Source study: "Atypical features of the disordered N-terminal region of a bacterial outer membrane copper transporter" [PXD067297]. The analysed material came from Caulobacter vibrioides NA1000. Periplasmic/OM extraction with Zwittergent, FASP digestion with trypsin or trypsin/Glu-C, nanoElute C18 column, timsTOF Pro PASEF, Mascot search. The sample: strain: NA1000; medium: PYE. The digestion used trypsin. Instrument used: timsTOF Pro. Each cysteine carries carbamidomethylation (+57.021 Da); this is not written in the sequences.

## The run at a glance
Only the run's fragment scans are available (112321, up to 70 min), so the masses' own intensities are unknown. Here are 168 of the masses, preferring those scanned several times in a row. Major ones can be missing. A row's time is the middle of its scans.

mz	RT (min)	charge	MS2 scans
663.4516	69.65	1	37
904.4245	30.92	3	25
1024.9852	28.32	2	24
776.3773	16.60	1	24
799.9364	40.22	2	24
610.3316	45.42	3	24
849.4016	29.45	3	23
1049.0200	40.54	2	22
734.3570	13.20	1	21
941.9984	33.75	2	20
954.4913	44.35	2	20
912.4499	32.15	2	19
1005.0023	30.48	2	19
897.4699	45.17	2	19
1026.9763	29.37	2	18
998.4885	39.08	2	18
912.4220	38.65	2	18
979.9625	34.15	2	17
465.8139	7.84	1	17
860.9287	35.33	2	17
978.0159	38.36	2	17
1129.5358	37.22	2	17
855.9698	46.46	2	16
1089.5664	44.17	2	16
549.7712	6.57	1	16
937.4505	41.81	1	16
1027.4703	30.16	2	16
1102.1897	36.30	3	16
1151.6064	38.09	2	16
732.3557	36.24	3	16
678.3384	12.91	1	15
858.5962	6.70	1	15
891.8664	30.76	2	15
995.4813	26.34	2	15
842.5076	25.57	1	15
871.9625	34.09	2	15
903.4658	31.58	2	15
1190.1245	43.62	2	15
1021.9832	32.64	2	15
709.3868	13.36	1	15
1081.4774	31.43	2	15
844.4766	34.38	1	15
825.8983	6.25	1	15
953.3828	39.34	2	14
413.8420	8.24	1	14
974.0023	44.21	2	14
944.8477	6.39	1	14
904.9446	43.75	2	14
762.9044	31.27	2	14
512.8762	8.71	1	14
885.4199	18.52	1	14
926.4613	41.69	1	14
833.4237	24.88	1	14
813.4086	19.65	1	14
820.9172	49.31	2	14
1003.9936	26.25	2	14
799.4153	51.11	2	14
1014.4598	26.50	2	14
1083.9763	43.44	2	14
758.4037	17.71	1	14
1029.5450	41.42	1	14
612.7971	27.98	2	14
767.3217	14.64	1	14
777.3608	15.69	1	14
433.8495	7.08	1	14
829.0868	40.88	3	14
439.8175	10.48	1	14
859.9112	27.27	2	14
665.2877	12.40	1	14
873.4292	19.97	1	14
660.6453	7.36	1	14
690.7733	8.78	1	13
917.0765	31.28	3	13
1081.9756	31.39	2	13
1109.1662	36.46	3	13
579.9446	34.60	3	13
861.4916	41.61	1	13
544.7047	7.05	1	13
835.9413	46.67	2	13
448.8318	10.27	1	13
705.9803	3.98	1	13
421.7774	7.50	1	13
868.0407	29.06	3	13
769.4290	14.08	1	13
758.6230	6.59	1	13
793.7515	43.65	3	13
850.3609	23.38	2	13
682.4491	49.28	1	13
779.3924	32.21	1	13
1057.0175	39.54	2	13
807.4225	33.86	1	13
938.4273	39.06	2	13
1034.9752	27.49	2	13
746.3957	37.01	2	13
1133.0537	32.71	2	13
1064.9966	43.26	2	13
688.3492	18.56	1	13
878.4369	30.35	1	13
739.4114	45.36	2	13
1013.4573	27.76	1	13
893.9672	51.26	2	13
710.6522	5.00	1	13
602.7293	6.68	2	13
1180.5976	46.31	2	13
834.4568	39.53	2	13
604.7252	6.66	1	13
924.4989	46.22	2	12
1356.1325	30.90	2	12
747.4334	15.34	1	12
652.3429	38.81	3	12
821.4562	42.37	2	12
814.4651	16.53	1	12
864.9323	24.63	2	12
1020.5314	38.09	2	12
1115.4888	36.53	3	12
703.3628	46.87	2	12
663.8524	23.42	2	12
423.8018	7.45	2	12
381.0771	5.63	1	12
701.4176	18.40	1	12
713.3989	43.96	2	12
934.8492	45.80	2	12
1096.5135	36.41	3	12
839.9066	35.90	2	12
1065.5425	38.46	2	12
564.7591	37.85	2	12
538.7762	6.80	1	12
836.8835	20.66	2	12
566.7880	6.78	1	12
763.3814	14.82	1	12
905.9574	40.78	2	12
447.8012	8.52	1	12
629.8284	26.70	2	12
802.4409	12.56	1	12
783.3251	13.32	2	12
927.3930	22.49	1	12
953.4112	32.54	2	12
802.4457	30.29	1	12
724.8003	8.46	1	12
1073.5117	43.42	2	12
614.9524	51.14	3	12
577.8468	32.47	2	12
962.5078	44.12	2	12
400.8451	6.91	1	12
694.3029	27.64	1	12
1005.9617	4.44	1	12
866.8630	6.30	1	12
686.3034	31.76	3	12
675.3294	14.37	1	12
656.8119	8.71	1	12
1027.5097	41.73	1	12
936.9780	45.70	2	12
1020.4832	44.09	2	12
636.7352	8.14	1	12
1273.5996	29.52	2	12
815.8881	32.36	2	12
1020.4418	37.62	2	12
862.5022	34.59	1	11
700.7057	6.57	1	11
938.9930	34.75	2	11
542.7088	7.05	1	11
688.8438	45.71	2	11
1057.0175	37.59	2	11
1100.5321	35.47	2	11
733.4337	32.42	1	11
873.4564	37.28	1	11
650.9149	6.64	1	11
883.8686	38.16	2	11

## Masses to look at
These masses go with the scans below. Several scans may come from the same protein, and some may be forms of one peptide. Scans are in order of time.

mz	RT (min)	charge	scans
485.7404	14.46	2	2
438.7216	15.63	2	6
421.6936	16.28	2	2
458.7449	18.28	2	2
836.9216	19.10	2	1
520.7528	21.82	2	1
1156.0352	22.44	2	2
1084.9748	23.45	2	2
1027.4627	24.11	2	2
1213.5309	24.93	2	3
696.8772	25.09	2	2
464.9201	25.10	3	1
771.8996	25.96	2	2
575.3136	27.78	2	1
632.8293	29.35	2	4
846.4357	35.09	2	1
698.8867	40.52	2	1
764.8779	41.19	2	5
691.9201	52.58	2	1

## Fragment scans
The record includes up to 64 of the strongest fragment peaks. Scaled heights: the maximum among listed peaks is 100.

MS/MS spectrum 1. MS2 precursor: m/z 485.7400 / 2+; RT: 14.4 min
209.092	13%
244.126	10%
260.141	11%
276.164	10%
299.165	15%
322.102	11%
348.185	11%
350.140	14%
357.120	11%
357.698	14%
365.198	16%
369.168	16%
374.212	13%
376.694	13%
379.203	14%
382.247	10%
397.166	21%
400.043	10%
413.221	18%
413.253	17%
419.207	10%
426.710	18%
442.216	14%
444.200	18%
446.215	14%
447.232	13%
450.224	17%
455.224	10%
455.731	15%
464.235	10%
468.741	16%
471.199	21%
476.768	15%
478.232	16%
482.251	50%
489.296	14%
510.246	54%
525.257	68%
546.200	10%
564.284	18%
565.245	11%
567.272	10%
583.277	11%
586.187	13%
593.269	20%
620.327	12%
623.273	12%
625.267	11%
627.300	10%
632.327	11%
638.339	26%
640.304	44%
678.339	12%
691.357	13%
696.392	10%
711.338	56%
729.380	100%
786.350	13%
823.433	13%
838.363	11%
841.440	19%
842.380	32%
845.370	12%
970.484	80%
Identified fragments:
mz,ion
446.215,y4
583.277,y5
640.304,y6
711.338,y7
842.380,y8
260.141,b2
525.257,b5
638.339,b6
348.185,b7++
823.433,b8
623.273,y6-NH3
620.327,b6-H2O
678.339,b7-NH3
379.203,internal AGHL
ID: KMAGHLGQE
Estimated probability: 0.99

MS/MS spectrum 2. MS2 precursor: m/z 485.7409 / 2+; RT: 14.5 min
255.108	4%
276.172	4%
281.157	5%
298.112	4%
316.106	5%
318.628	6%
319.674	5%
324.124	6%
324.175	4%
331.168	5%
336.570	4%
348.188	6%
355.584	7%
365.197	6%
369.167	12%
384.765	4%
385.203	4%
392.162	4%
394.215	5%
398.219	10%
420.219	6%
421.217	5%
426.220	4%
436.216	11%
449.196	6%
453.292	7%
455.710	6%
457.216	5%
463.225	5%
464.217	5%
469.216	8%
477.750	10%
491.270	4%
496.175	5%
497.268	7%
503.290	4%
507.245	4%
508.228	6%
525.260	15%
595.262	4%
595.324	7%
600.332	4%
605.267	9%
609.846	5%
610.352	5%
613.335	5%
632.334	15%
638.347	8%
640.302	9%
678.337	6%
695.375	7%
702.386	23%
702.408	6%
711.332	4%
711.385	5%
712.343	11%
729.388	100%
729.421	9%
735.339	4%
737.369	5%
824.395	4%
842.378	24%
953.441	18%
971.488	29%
Same precursor as scan 1 and at about the same time. The peaks in common include scan 1's b5, b6, b7++, y6, y7 and y8.
Identified fragments:
mz,ion
640.302,y6
711.332,y7
842.378,y8
525.260,b5
638.347,b6
319.674,b6++
695.375,b7
348.188,b7++
507.245,b5-H2O
508.228,b5-NH3
678.337,b7-NH3
497.268,a5
610.352,a6
ID: KMAGHLGQE
Estimated probability: 0.99

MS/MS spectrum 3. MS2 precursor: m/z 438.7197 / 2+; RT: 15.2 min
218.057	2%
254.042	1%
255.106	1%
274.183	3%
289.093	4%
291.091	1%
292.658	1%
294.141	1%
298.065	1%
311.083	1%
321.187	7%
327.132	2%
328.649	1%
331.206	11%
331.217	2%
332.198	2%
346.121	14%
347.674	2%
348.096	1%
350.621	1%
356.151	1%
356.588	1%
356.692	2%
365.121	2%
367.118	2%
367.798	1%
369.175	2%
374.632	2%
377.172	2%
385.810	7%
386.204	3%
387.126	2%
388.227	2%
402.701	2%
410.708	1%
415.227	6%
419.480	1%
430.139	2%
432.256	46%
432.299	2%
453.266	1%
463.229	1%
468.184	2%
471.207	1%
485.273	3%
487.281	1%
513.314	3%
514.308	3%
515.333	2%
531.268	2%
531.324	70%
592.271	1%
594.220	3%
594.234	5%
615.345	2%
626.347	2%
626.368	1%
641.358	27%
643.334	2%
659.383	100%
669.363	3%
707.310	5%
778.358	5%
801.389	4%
Identified fragments:
mz,ion
274.183,y2
331.206,y3
432.256,y4
531.324,y5
659.383,y6
218.057,b2
346.121,b3
415.227,y4-NH3
513.314,y5-H2O
514.308,y5-NH3
321.187,y6-H2O++
801.389,y7-H2O
386.204,internal QVTG
ID: GCQVTGVR
Estimated probability: 0.98

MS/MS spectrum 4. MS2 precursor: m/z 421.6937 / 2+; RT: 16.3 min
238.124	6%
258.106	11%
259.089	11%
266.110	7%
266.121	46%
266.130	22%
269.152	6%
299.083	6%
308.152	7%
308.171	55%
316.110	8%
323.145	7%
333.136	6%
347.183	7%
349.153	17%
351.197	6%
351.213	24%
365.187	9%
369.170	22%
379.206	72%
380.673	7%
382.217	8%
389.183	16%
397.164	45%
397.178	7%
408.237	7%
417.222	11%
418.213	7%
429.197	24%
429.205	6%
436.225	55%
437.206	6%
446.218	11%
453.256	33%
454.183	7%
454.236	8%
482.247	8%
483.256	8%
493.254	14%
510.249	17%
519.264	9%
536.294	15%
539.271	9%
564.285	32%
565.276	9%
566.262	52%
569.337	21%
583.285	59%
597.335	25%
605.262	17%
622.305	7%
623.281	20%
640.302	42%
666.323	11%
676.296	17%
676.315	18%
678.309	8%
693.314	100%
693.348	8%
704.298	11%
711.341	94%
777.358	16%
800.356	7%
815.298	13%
Relative to scan 1, this peptide measures about 128.09 Da lighter. Recurring here: scan 1's y4, y5, y6 and y7. Moved by the same mass: that scan's b5 to 397.164 (b4 here), b6 to 510.249 (b5 here).
Identified fragments:
mz,ion
333.136,y3
446.218,y4
583.285,y5
640.302,y6
711.341,y7
397.164,b4
510.249,b5
258.106,y2-H2O
259.089,y2-NH3
316.110,y3-NH3
429.197,y4-NH3
565.276,y5-H2O
566.262,y5-NH3
623.281,y6-NH3
678.309,b7-NH3
369.170,a4
308.171,internal GHL
379.206,internal AGHL
ID: MAGHLGQE
Estimated probability: 0.99

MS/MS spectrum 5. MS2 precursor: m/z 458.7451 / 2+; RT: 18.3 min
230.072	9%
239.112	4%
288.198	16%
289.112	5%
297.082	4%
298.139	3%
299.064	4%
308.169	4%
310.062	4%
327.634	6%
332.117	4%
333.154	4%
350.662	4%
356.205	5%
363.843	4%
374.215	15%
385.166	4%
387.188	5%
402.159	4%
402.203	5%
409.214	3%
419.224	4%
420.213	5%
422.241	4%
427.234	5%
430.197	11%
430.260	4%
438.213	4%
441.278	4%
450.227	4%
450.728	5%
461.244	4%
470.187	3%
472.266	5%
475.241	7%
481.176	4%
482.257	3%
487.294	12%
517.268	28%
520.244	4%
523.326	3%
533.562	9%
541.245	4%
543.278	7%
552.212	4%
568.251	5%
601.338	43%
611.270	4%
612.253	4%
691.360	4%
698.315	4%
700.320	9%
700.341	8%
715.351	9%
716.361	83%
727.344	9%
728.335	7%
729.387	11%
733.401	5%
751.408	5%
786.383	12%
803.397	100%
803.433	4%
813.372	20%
Identified fragments:
mz,ion
374.215,y3
487.294,y4
601.338,y5
716.361,y6
803.397,y7
402.203,y7++
430.197,b4
543.278,b5
356.205,y3-H2O
786.383,y7-NH3
298.139,b3-H2O
450.227,parent-NH3++
ID: LSDNLQAR
Estimated probability: 0.99

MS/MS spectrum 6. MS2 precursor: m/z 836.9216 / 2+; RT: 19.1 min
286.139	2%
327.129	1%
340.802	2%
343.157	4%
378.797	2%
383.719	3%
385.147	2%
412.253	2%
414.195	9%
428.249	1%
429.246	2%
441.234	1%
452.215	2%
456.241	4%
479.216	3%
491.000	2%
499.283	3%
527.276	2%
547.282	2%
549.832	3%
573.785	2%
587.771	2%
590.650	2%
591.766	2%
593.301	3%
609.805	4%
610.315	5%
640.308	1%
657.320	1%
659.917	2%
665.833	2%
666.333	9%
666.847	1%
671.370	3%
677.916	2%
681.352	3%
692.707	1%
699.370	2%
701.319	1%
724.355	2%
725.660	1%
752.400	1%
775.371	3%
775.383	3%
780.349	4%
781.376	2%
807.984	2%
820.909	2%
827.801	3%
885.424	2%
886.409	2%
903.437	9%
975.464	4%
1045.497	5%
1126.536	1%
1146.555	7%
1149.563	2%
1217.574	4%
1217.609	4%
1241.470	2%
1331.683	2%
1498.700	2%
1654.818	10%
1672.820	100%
Identified fragments:
mz,ion
547.282,y4
775.371,y7
903.437,y8
452.215,y8++
1045.497,y10
1146.555,y11
573.785,y11++
1217.574,y12
665.833,y13++
343.157,b4
456.241,b5
527.276,b6
699.370,b8
1126.536,b13
1498.700,b16
701.319,y6-NH3
885.424,y8-H2O
886.409,y8-NH3
479.216,y9-NH3++
657.320,y13-NH3++
610.315,b7-H2O
681.352,b8-H2O
752.400,b9-H2O
428.249,a5
499.283,a6
671.370,a8
1672.820,parent
286.139,internal GDI
ID: IGGDIATAAQGGNDEKR
Estimated probability: 0.90

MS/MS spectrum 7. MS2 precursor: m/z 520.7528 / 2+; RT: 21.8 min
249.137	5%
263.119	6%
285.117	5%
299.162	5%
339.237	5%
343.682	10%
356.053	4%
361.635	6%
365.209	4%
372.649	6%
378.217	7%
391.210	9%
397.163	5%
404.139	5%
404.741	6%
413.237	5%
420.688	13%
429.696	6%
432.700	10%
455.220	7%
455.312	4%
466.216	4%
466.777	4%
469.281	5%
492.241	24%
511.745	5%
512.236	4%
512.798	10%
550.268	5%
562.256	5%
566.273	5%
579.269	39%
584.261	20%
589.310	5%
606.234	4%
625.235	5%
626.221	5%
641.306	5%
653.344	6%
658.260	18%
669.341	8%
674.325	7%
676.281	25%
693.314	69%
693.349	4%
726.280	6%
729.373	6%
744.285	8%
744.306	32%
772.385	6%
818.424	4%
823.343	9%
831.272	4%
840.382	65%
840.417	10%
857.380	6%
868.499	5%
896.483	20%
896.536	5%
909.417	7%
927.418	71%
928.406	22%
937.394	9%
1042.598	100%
Identified fragments:
mz,ion
492.241,y4
579.269,y5
693.314,y6
840.382,y7
420.688,y7++
927.418,y8
562.256,y5-NH3
676.281,y6-NH3
823.343,y7-NH3
909.417,y8-H2O
511.745,parent-H2O++
512.236,parent-NH3++
ID: LSFNSDTTR
Estimated probability: 0.99

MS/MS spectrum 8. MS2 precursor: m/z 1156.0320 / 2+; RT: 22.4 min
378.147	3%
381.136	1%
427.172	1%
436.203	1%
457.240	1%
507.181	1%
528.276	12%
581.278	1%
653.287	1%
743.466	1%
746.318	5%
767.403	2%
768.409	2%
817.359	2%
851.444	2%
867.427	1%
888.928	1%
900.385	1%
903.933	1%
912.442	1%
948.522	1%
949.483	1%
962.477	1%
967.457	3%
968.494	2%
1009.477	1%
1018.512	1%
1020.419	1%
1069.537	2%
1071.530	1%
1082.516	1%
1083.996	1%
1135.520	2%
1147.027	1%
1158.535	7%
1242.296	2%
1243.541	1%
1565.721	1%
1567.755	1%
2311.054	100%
Identified fragments:
mz,ion
378.147,y3
746.318,y7
817.359,y8
1243.541,y12
457.240,b5
528.276,b6
767.403,b9
1565.721,b17
867.427,b19++
967.457,b21++
1082.516,b23++
949.483,b11-H2O
1009.477,b22-NH3++
1147.027,parent-H2O++
2311.054,parent
ID: KAGEAAPAAAETPAEEAPAAETEE
Estimated probability: 0.90

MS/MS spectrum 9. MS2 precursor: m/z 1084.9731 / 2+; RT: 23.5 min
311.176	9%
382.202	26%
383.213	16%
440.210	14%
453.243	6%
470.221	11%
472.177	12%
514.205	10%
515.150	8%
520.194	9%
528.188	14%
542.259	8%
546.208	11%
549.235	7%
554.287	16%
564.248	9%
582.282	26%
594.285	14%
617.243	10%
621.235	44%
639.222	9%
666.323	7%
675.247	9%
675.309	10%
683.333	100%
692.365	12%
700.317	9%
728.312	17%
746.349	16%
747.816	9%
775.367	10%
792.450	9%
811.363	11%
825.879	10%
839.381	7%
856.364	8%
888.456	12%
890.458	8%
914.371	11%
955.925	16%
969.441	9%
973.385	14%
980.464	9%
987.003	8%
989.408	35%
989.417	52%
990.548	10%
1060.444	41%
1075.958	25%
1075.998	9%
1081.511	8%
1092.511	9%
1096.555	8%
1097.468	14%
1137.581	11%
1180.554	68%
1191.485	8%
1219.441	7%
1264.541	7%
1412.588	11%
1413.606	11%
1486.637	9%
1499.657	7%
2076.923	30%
Identified fragments:
mz,ion
520.194,y5
621.235,y6
989.408,y10
1060.444,y11
1486.637,y15
311.176,b4
382.202,b5
453.243,b6
582.282,b7
683.333,b8
980.464,b11
1180.554,b13
1075.958,parent-H2O++
440.210,internal PAAAE
470.221,internal PAAET
ID: AAPAAAETPAEEAPAAETEEGEG
Estimated probability: 0.90

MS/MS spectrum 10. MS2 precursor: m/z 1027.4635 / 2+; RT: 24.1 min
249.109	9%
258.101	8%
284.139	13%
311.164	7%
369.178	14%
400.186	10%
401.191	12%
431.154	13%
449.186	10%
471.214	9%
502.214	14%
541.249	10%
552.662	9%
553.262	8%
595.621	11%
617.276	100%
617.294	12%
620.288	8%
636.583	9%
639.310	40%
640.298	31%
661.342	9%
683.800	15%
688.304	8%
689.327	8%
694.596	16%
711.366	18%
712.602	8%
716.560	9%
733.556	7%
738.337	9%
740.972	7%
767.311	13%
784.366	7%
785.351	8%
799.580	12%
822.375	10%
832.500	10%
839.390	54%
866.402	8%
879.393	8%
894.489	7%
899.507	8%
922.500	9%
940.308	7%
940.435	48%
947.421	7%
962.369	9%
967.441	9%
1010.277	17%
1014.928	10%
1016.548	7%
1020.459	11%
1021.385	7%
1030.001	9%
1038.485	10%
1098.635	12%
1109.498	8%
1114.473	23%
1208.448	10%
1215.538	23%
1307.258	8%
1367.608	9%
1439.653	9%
Identified fragments:
mz,ion
249.109,y2
449.186,y4
617.276,y6
688.304,y7
1114.473,y11
1215.538,y12
400.186,b5
639.310,b8
839.390,b10
940.435,b11
502.214,y5-H2O
369.178,internal EAAP
ID: AGEAAPAAAETPAEEAPAAETE
Estimated probability: 0.90

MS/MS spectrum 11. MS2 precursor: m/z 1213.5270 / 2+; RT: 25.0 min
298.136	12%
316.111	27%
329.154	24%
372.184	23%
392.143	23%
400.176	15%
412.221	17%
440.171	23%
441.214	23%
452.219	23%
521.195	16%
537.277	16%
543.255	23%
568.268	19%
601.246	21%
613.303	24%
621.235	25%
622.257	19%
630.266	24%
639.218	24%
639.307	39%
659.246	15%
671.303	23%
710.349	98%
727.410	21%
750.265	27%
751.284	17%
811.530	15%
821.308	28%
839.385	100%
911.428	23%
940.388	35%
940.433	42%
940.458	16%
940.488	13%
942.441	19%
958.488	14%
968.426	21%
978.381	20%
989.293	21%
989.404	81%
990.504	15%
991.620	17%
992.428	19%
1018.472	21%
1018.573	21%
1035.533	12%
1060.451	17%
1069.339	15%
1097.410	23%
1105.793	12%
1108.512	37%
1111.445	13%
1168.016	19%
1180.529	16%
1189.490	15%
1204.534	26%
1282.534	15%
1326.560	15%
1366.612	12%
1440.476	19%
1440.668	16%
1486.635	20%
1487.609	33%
Compared with scan 9, the neutral mass is about 257.11 Da heavier. The peaks in common include scan 9's y6, y10, y11 and y15. Moved by the same mass: scan 9's b5 to 639.307 (b8 here), b6 to 710.349 (b9 here), b7 to 839.385 (b10 here), b8 to 940.433 (b11 here).
Identified fragments:
mz,ion
621.235,y6
750.265,y7
821.308,y8
989.404,y10
1060.451,y11
1189.490,y12
1486.635,y15
400.176,b5
568.268,b7
639.307,b8
710.349,b9
839.385,b10
940.433,b11
1108.512,b13
1366.612,b15
372.184,a5
1204.534,parent-H2O++
298.136,internal PAE
316.111,internal EEG
ID: AGEAAPAAAETPAEEAPAAETEEGEG
Estimated probability: 0.99

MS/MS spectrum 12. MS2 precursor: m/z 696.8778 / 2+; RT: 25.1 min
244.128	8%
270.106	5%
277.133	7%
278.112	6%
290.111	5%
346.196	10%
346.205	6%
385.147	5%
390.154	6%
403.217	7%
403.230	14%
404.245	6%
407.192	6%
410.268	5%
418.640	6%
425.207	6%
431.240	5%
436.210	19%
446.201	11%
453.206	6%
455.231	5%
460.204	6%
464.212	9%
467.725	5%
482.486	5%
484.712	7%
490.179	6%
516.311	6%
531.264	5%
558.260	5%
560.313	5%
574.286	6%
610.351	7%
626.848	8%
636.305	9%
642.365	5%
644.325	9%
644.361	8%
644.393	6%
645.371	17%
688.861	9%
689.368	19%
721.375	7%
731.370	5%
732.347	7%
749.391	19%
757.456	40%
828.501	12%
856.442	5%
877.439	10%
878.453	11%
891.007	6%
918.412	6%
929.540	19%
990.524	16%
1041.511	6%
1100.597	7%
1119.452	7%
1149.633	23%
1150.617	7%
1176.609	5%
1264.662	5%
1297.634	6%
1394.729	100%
Identified fragments:
mz,ion
346.205,y4
403.230,y5
516.311,y6
644.361,y7
757.456,y8
828.501,y9
929.540,y10
1149.633,y12
1264.662,y13
244.128,b2
464.212,b4
636.305,b6
749.391,b7
877.439,b8
990.524,b9
446.201,b4-H2O
731.370,b7-H2O
732.347,b7-NH3
ID: KDGYTALQLGAGAK
Estimated probability: 0.99

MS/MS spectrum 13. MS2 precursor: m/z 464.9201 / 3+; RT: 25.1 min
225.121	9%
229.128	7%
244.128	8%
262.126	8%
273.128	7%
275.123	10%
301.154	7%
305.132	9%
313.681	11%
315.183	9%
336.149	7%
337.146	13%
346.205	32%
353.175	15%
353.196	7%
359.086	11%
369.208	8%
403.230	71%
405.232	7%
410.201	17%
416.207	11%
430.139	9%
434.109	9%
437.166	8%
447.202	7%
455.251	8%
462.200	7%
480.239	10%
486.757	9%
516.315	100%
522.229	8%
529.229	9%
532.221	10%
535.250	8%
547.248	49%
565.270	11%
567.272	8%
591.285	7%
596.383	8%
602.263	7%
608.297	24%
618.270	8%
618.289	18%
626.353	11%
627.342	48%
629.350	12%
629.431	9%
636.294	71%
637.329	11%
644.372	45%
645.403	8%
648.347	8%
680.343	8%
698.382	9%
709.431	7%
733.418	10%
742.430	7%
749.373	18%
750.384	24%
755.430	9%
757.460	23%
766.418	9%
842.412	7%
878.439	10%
Same neutral mass as scan 12, at another charge and at about the same time. Recurring here: that scan's b2, b6, b7, y4, y5, y6, y7 and y8.
Identified fragments:
mz,ion
346.205,y4
403.230,y5
516.315,y6
644.372,y7
757.460,y8
244.128,b2
301.154,b3
565.270,b5
636.294,b6
749.373,b7
627.342,y7-NH3
547.248,b5-H2O
618.289,b6-H2O
486.757,b9-H2O++
437.166,internal DGYT
ID: KDGYTALQLGAGAK
Estimated probability: 0.99

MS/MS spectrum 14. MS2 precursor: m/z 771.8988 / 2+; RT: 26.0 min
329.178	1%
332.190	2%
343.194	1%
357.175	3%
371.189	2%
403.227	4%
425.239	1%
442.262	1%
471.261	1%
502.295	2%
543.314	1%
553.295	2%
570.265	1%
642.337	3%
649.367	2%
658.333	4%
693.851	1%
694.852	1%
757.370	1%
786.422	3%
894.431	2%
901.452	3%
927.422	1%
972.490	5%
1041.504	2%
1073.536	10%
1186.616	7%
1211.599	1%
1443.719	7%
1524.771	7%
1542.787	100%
Identified fragments:
mz,ion
332.190,y3
403.227,y4
502.295,y5
649.367,y6
786.422,y7
901.452,y8
972.490,y9
1073.536,y10
1186.616,y11
658.333,y12++
693.851,y13++
1443.719,y14
357.175,b4
642.337,b7
757.370,b8
894.431,b9
1041.504,b10
1211.599,b12
553.295,b6-H2O
329.178,a4
1542.787,parent
371.189,internal GAEL
ID: VGAELTADHFVAGQK
Estimated probability: 0.99

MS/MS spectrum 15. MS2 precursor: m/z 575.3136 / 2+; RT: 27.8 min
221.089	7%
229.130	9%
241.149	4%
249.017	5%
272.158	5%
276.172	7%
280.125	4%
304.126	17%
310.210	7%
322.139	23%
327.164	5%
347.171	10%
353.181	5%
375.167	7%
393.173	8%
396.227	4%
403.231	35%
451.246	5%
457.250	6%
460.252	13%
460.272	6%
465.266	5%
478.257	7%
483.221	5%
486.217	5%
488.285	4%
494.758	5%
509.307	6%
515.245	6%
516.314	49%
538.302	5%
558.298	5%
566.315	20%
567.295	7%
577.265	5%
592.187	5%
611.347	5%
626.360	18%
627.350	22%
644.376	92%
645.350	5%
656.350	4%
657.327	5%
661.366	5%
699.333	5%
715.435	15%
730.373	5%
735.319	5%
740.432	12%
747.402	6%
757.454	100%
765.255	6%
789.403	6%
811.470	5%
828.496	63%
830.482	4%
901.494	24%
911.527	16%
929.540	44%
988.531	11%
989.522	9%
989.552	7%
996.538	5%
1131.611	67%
Compared with scan 13, the neutral mass is about 243.13 Da lighter. The peaks in common include that scan's y5, y6, y7 and y8. Moved by the same mass: scan 13's b5 to 322.139 (b3 here), b6 to 393.173 (b4 here).
Identified fragments:
mz,ion
403.231,y5
516.314,y6
644.376,y7
757.454,y8
828.496,y9
929.540,y10
465.266,y10++
221.089,b2
322.139,b3
393.173,b4
747.402,b7
627.350,y7-NH3
740.432,y8-NH3
811.470,y9-NH3
911.527,y10-H2O
538.302,y11-NH3++
304.126,b3-H2O
375.167,b4-H2O
730.373,b7-NH3
566.315,parent-H2O++
ID: GYTALQLGAGAK
Estimated probability: 0.99

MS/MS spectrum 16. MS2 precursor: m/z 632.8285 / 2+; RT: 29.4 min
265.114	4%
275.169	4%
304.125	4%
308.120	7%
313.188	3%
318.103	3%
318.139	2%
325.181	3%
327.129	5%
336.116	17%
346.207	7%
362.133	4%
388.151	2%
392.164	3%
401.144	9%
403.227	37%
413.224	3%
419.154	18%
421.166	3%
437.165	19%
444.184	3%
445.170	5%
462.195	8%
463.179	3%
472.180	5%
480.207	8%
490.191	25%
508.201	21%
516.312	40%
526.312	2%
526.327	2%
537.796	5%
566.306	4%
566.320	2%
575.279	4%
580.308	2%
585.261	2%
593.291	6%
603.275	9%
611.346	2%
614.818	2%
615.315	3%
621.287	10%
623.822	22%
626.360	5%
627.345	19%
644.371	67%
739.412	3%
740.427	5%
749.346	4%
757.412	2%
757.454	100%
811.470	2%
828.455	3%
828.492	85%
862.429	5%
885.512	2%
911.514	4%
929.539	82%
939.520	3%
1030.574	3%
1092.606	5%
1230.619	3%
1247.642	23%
Relative to scan 15, this peptide measures about 115.03 Da heavier. Shared peaks include that scan's y5, y6, y7, y8, y9 and y10. Shifted by that mass: that scan's b2 to 336.116 (b3 here), b3 to 437.165 (b4 here), b4 to 508.201 (b5 here), b7 to 862.429 (b8 here).
Identified fragments:
mz,ion
275.169,y3
346.207,y4
403.227,y5
516.312,y6
644.371,y7
757.454,y8
828.492,y9
929.539,y10
1092.606,y11
336.116,b3
437.165,b4
508.201,b5
621.287,b6
749.346,b7
862.429,b8
627.345,y7-NH3
740.427,y8-NH3
811.470,y9-NH3
537.796,y11-H2O++
566.306,y12-H2O++
318.103,b3-H2O
419.154,b4-H2O
490.191,b5-H2O
603.275,b6-H2O
308.120,a3
480.207,a5
593.291,a6
623.822,parent-H2O++
313.188,internal ALQ
ID: DGYTALQLGAGAK
Estimated probability: 0.99

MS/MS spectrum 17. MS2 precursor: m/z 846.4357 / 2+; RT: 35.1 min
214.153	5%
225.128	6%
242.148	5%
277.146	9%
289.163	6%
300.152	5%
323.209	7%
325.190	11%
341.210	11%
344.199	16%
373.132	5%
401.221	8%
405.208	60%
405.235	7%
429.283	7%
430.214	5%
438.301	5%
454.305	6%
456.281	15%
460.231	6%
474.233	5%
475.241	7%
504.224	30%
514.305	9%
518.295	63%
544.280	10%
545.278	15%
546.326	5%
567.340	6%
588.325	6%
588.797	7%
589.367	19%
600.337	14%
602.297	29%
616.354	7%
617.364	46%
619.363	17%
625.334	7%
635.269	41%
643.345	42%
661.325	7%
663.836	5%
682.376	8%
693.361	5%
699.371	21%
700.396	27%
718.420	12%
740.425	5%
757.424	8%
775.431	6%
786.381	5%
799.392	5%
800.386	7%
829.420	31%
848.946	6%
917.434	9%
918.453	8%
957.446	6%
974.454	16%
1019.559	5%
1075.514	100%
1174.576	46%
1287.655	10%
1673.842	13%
Identified fragments:
mz,ion
289.163,y2
474.233,y4
545.278,y5
602.297,y6
917.434,y9
974.454,y10
1075.514,y11
1174.576,y12
1287.655,y13
405.208,b3
518.295,b4
617.364,b5
718.420,b6
775.431,b7
957.446,y10-NH3
699.371,y14-H2O++
600.337,b5-NH3
700.396,b6-H2O
757.424,b7-H2O
589.367,a5
214.153,internal LQ-CO
242.148,internal LQ
ID: YLQLVTGSDLGANANR
Estimated probability: 0.99

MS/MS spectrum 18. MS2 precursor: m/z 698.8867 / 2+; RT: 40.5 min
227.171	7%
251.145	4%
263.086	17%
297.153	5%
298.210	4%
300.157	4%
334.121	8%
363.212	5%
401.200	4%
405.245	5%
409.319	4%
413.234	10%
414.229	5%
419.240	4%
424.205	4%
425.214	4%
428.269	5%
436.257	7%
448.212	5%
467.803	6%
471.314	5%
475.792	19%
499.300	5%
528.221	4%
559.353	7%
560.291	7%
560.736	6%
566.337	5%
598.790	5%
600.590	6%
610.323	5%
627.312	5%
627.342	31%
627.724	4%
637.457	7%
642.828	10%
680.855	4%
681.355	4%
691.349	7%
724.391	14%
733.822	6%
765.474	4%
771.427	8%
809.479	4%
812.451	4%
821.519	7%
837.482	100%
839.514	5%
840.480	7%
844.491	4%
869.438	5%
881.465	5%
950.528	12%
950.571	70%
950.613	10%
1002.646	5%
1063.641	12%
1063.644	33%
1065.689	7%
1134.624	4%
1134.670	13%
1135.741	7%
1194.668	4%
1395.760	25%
Identified fragments:
mz,ion
263.086,y2
334.121,y3
560.291,y5
627.342,b6
724.391,b7
837.482,b8
419.240,b8++
950.571,b9
475.792,b9++
1063.644,b10
1134.670,b11
881.465,y8-H2O
297.153,b3-NH3
610.323,b6-NH3
809.479,a8
298.210,internal LLA
ID: KGQLAEPILLADE
Estimated probability: 0.99

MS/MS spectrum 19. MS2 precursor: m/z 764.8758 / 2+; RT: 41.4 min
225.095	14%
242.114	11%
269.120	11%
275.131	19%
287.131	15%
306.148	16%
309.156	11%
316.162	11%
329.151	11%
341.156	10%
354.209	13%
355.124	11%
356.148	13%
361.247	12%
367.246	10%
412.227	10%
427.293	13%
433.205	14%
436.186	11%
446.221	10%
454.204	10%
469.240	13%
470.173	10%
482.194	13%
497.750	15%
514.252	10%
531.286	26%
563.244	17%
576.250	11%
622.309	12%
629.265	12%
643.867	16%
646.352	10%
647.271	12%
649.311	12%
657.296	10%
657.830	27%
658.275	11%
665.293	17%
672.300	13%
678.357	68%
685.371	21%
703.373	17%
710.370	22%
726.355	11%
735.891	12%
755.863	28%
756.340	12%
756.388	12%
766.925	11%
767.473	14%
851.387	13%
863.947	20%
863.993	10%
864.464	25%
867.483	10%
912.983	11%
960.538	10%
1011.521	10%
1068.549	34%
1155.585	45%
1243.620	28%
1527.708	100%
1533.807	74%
Identified fragments:
mz,ion
531.286,y5
678.357,y6
864.464,y8
1011.521,y9
1068.549,y10
1155.585,y11
287.131,b4
665.293,b8
851.387,b10
514.252,y5-NH3
497.750,y9-NH3++
269.120,b4-H2O
647.271,b8-H2O
755.863,parent-H2O++
ID: SGAASSGFVSFGDALR
Estimated probability: 0.90

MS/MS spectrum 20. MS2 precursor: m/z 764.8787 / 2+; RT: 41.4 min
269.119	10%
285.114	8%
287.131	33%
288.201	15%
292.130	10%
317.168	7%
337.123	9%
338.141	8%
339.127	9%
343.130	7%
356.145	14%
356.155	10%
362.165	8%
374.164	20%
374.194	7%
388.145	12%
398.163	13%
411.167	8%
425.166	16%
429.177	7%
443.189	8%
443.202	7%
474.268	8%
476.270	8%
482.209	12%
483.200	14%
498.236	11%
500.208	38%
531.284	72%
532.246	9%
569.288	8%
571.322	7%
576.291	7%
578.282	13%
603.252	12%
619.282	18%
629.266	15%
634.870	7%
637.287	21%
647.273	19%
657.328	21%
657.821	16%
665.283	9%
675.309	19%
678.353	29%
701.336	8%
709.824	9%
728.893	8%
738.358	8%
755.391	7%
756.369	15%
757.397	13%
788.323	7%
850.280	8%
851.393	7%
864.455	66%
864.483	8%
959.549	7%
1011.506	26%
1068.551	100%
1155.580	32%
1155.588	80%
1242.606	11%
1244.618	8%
Same precursor as scan 19 and at about the same time. Shared peaks include scan 19's b8, b10, y5, y6, y8, y9, y10 and y11.
Identified fragments:
mz,ion
288.201,y2
474.268,y4
531.284,y5
678.353,y6
864.455,y8
1011.506,y9
1068.551,y10
1155.580,y11
578.282,y11++
1242.606,y12
657.328,y13++
287.131,b4
374.164,b5
665.283,b8
851.393,b10
569.288,y11-H2O++
269.119,b4-H2O
356.155,b5-H2O
443.189,b6-H2O
500.208,b7-H2O
647.273,b8-H2O
637.287,a8
756.369,parent-NH3++
292.130,internal SGF
ID: SGAASSGFVSFGDALR
Estimated probability: 0.90

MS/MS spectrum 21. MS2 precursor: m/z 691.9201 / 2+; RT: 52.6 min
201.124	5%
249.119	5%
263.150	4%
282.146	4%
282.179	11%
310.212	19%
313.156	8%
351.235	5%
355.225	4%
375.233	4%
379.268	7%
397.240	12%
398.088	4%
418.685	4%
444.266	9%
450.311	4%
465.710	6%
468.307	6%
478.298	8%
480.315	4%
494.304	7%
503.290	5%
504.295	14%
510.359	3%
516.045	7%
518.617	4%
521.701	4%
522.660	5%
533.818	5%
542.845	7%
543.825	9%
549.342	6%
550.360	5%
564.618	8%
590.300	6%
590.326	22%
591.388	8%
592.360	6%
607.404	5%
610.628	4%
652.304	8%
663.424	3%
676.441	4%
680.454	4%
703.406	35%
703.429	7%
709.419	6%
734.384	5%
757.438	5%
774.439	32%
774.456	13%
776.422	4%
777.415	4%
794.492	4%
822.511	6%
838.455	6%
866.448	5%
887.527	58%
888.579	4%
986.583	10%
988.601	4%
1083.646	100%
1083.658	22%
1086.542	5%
Identified fragments:
mz,ion
375.233,y3
503.290,y4
590.326,y5
703.406,y6
774.439,y7
887.527,y8
444.266,y8++
986.583,y9
1083.658,y10
201.124,b2
397.240,b4
533.818,y10-NH3++
282.179,b3-H2O
478.298,b5-H2O
591.388,b6-H2O
310.212,internal PVI
ID: LSVPVIALSQLSR
Estimated probability: 0.99

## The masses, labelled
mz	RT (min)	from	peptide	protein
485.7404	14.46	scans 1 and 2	KMAGHLGQE	rplC
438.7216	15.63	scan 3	GCQVTGVR	rplC
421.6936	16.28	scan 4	MAGHLGQE	rplC
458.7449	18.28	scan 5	LSDNLQAR	Replicative DNA helicase (A0A0H3C7A8)
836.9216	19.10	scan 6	IGGDIATAAQGGNDEKR	Replicative DNA helicase (A0A0H3C7A8)
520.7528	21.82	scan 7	LSFNSDTTR	Replicative DNA helicase (A0A0H3C7A8)
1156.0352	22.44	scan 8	KAGEAAPAAAETPAEEAPAAETEE	rplC
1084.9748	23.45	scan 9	AAPAAAETPAEEAPAAETEEGEG	rplC
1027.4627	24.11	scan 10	AGEAAPAAAETPAEEAPAAETE	rplC
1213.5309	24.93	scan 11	AGEAAPAAAETPAEEAPAAETEEGEG	rplC
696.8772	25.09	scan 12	KDGYTALQLGAGAK	rplC
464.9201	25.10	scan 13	KDGYTALQLGAGAK	rplC
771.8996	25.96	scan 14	VGAELTADHFVAGQK	rplC
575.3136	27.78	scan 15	GYTALQLGAGAK	rplC
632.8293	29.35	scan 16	DGYTALQLGAGAK	rplC
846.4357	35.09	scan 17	YLQLVTGSDLGANANR	Replicative DNA helicase (A0A0H3C7A8)
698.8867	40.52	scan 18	KGQLAEPILLADE	Replicative DNA helicase (A0A0H3C7A8)
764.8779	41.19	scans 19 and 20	SGAASSGFVSFGDALR	Replicative DNA helicase (A0A0H3C7A8)
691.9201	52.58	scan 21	LSVPVIALSQLSR	Replicative DNA helicase (A0A0H3C7A8)

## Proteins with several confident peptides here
- Scans 1, 2, 3, 4, 8, 9, 10, 11, 12, 13, 14, 15 and 16: 11 peptides of Large ribosomal subunit protein uL3 (rplC, Q9A8V3). These scans cover residues 37-44, 48-61, 98-112, 166-174 and 229-255 of its 255 residues.
- Scans 5, 6, 7, 17, 18, 19, 20 and 21: 7 peptides of Replicative DNA helicase (CCNA_01737, A0A0H3C7A8). These scans cover residues 48-55, 75-87, 135-151, 170-185, 353-368, 386-398 and 479-487 of its 507 residues.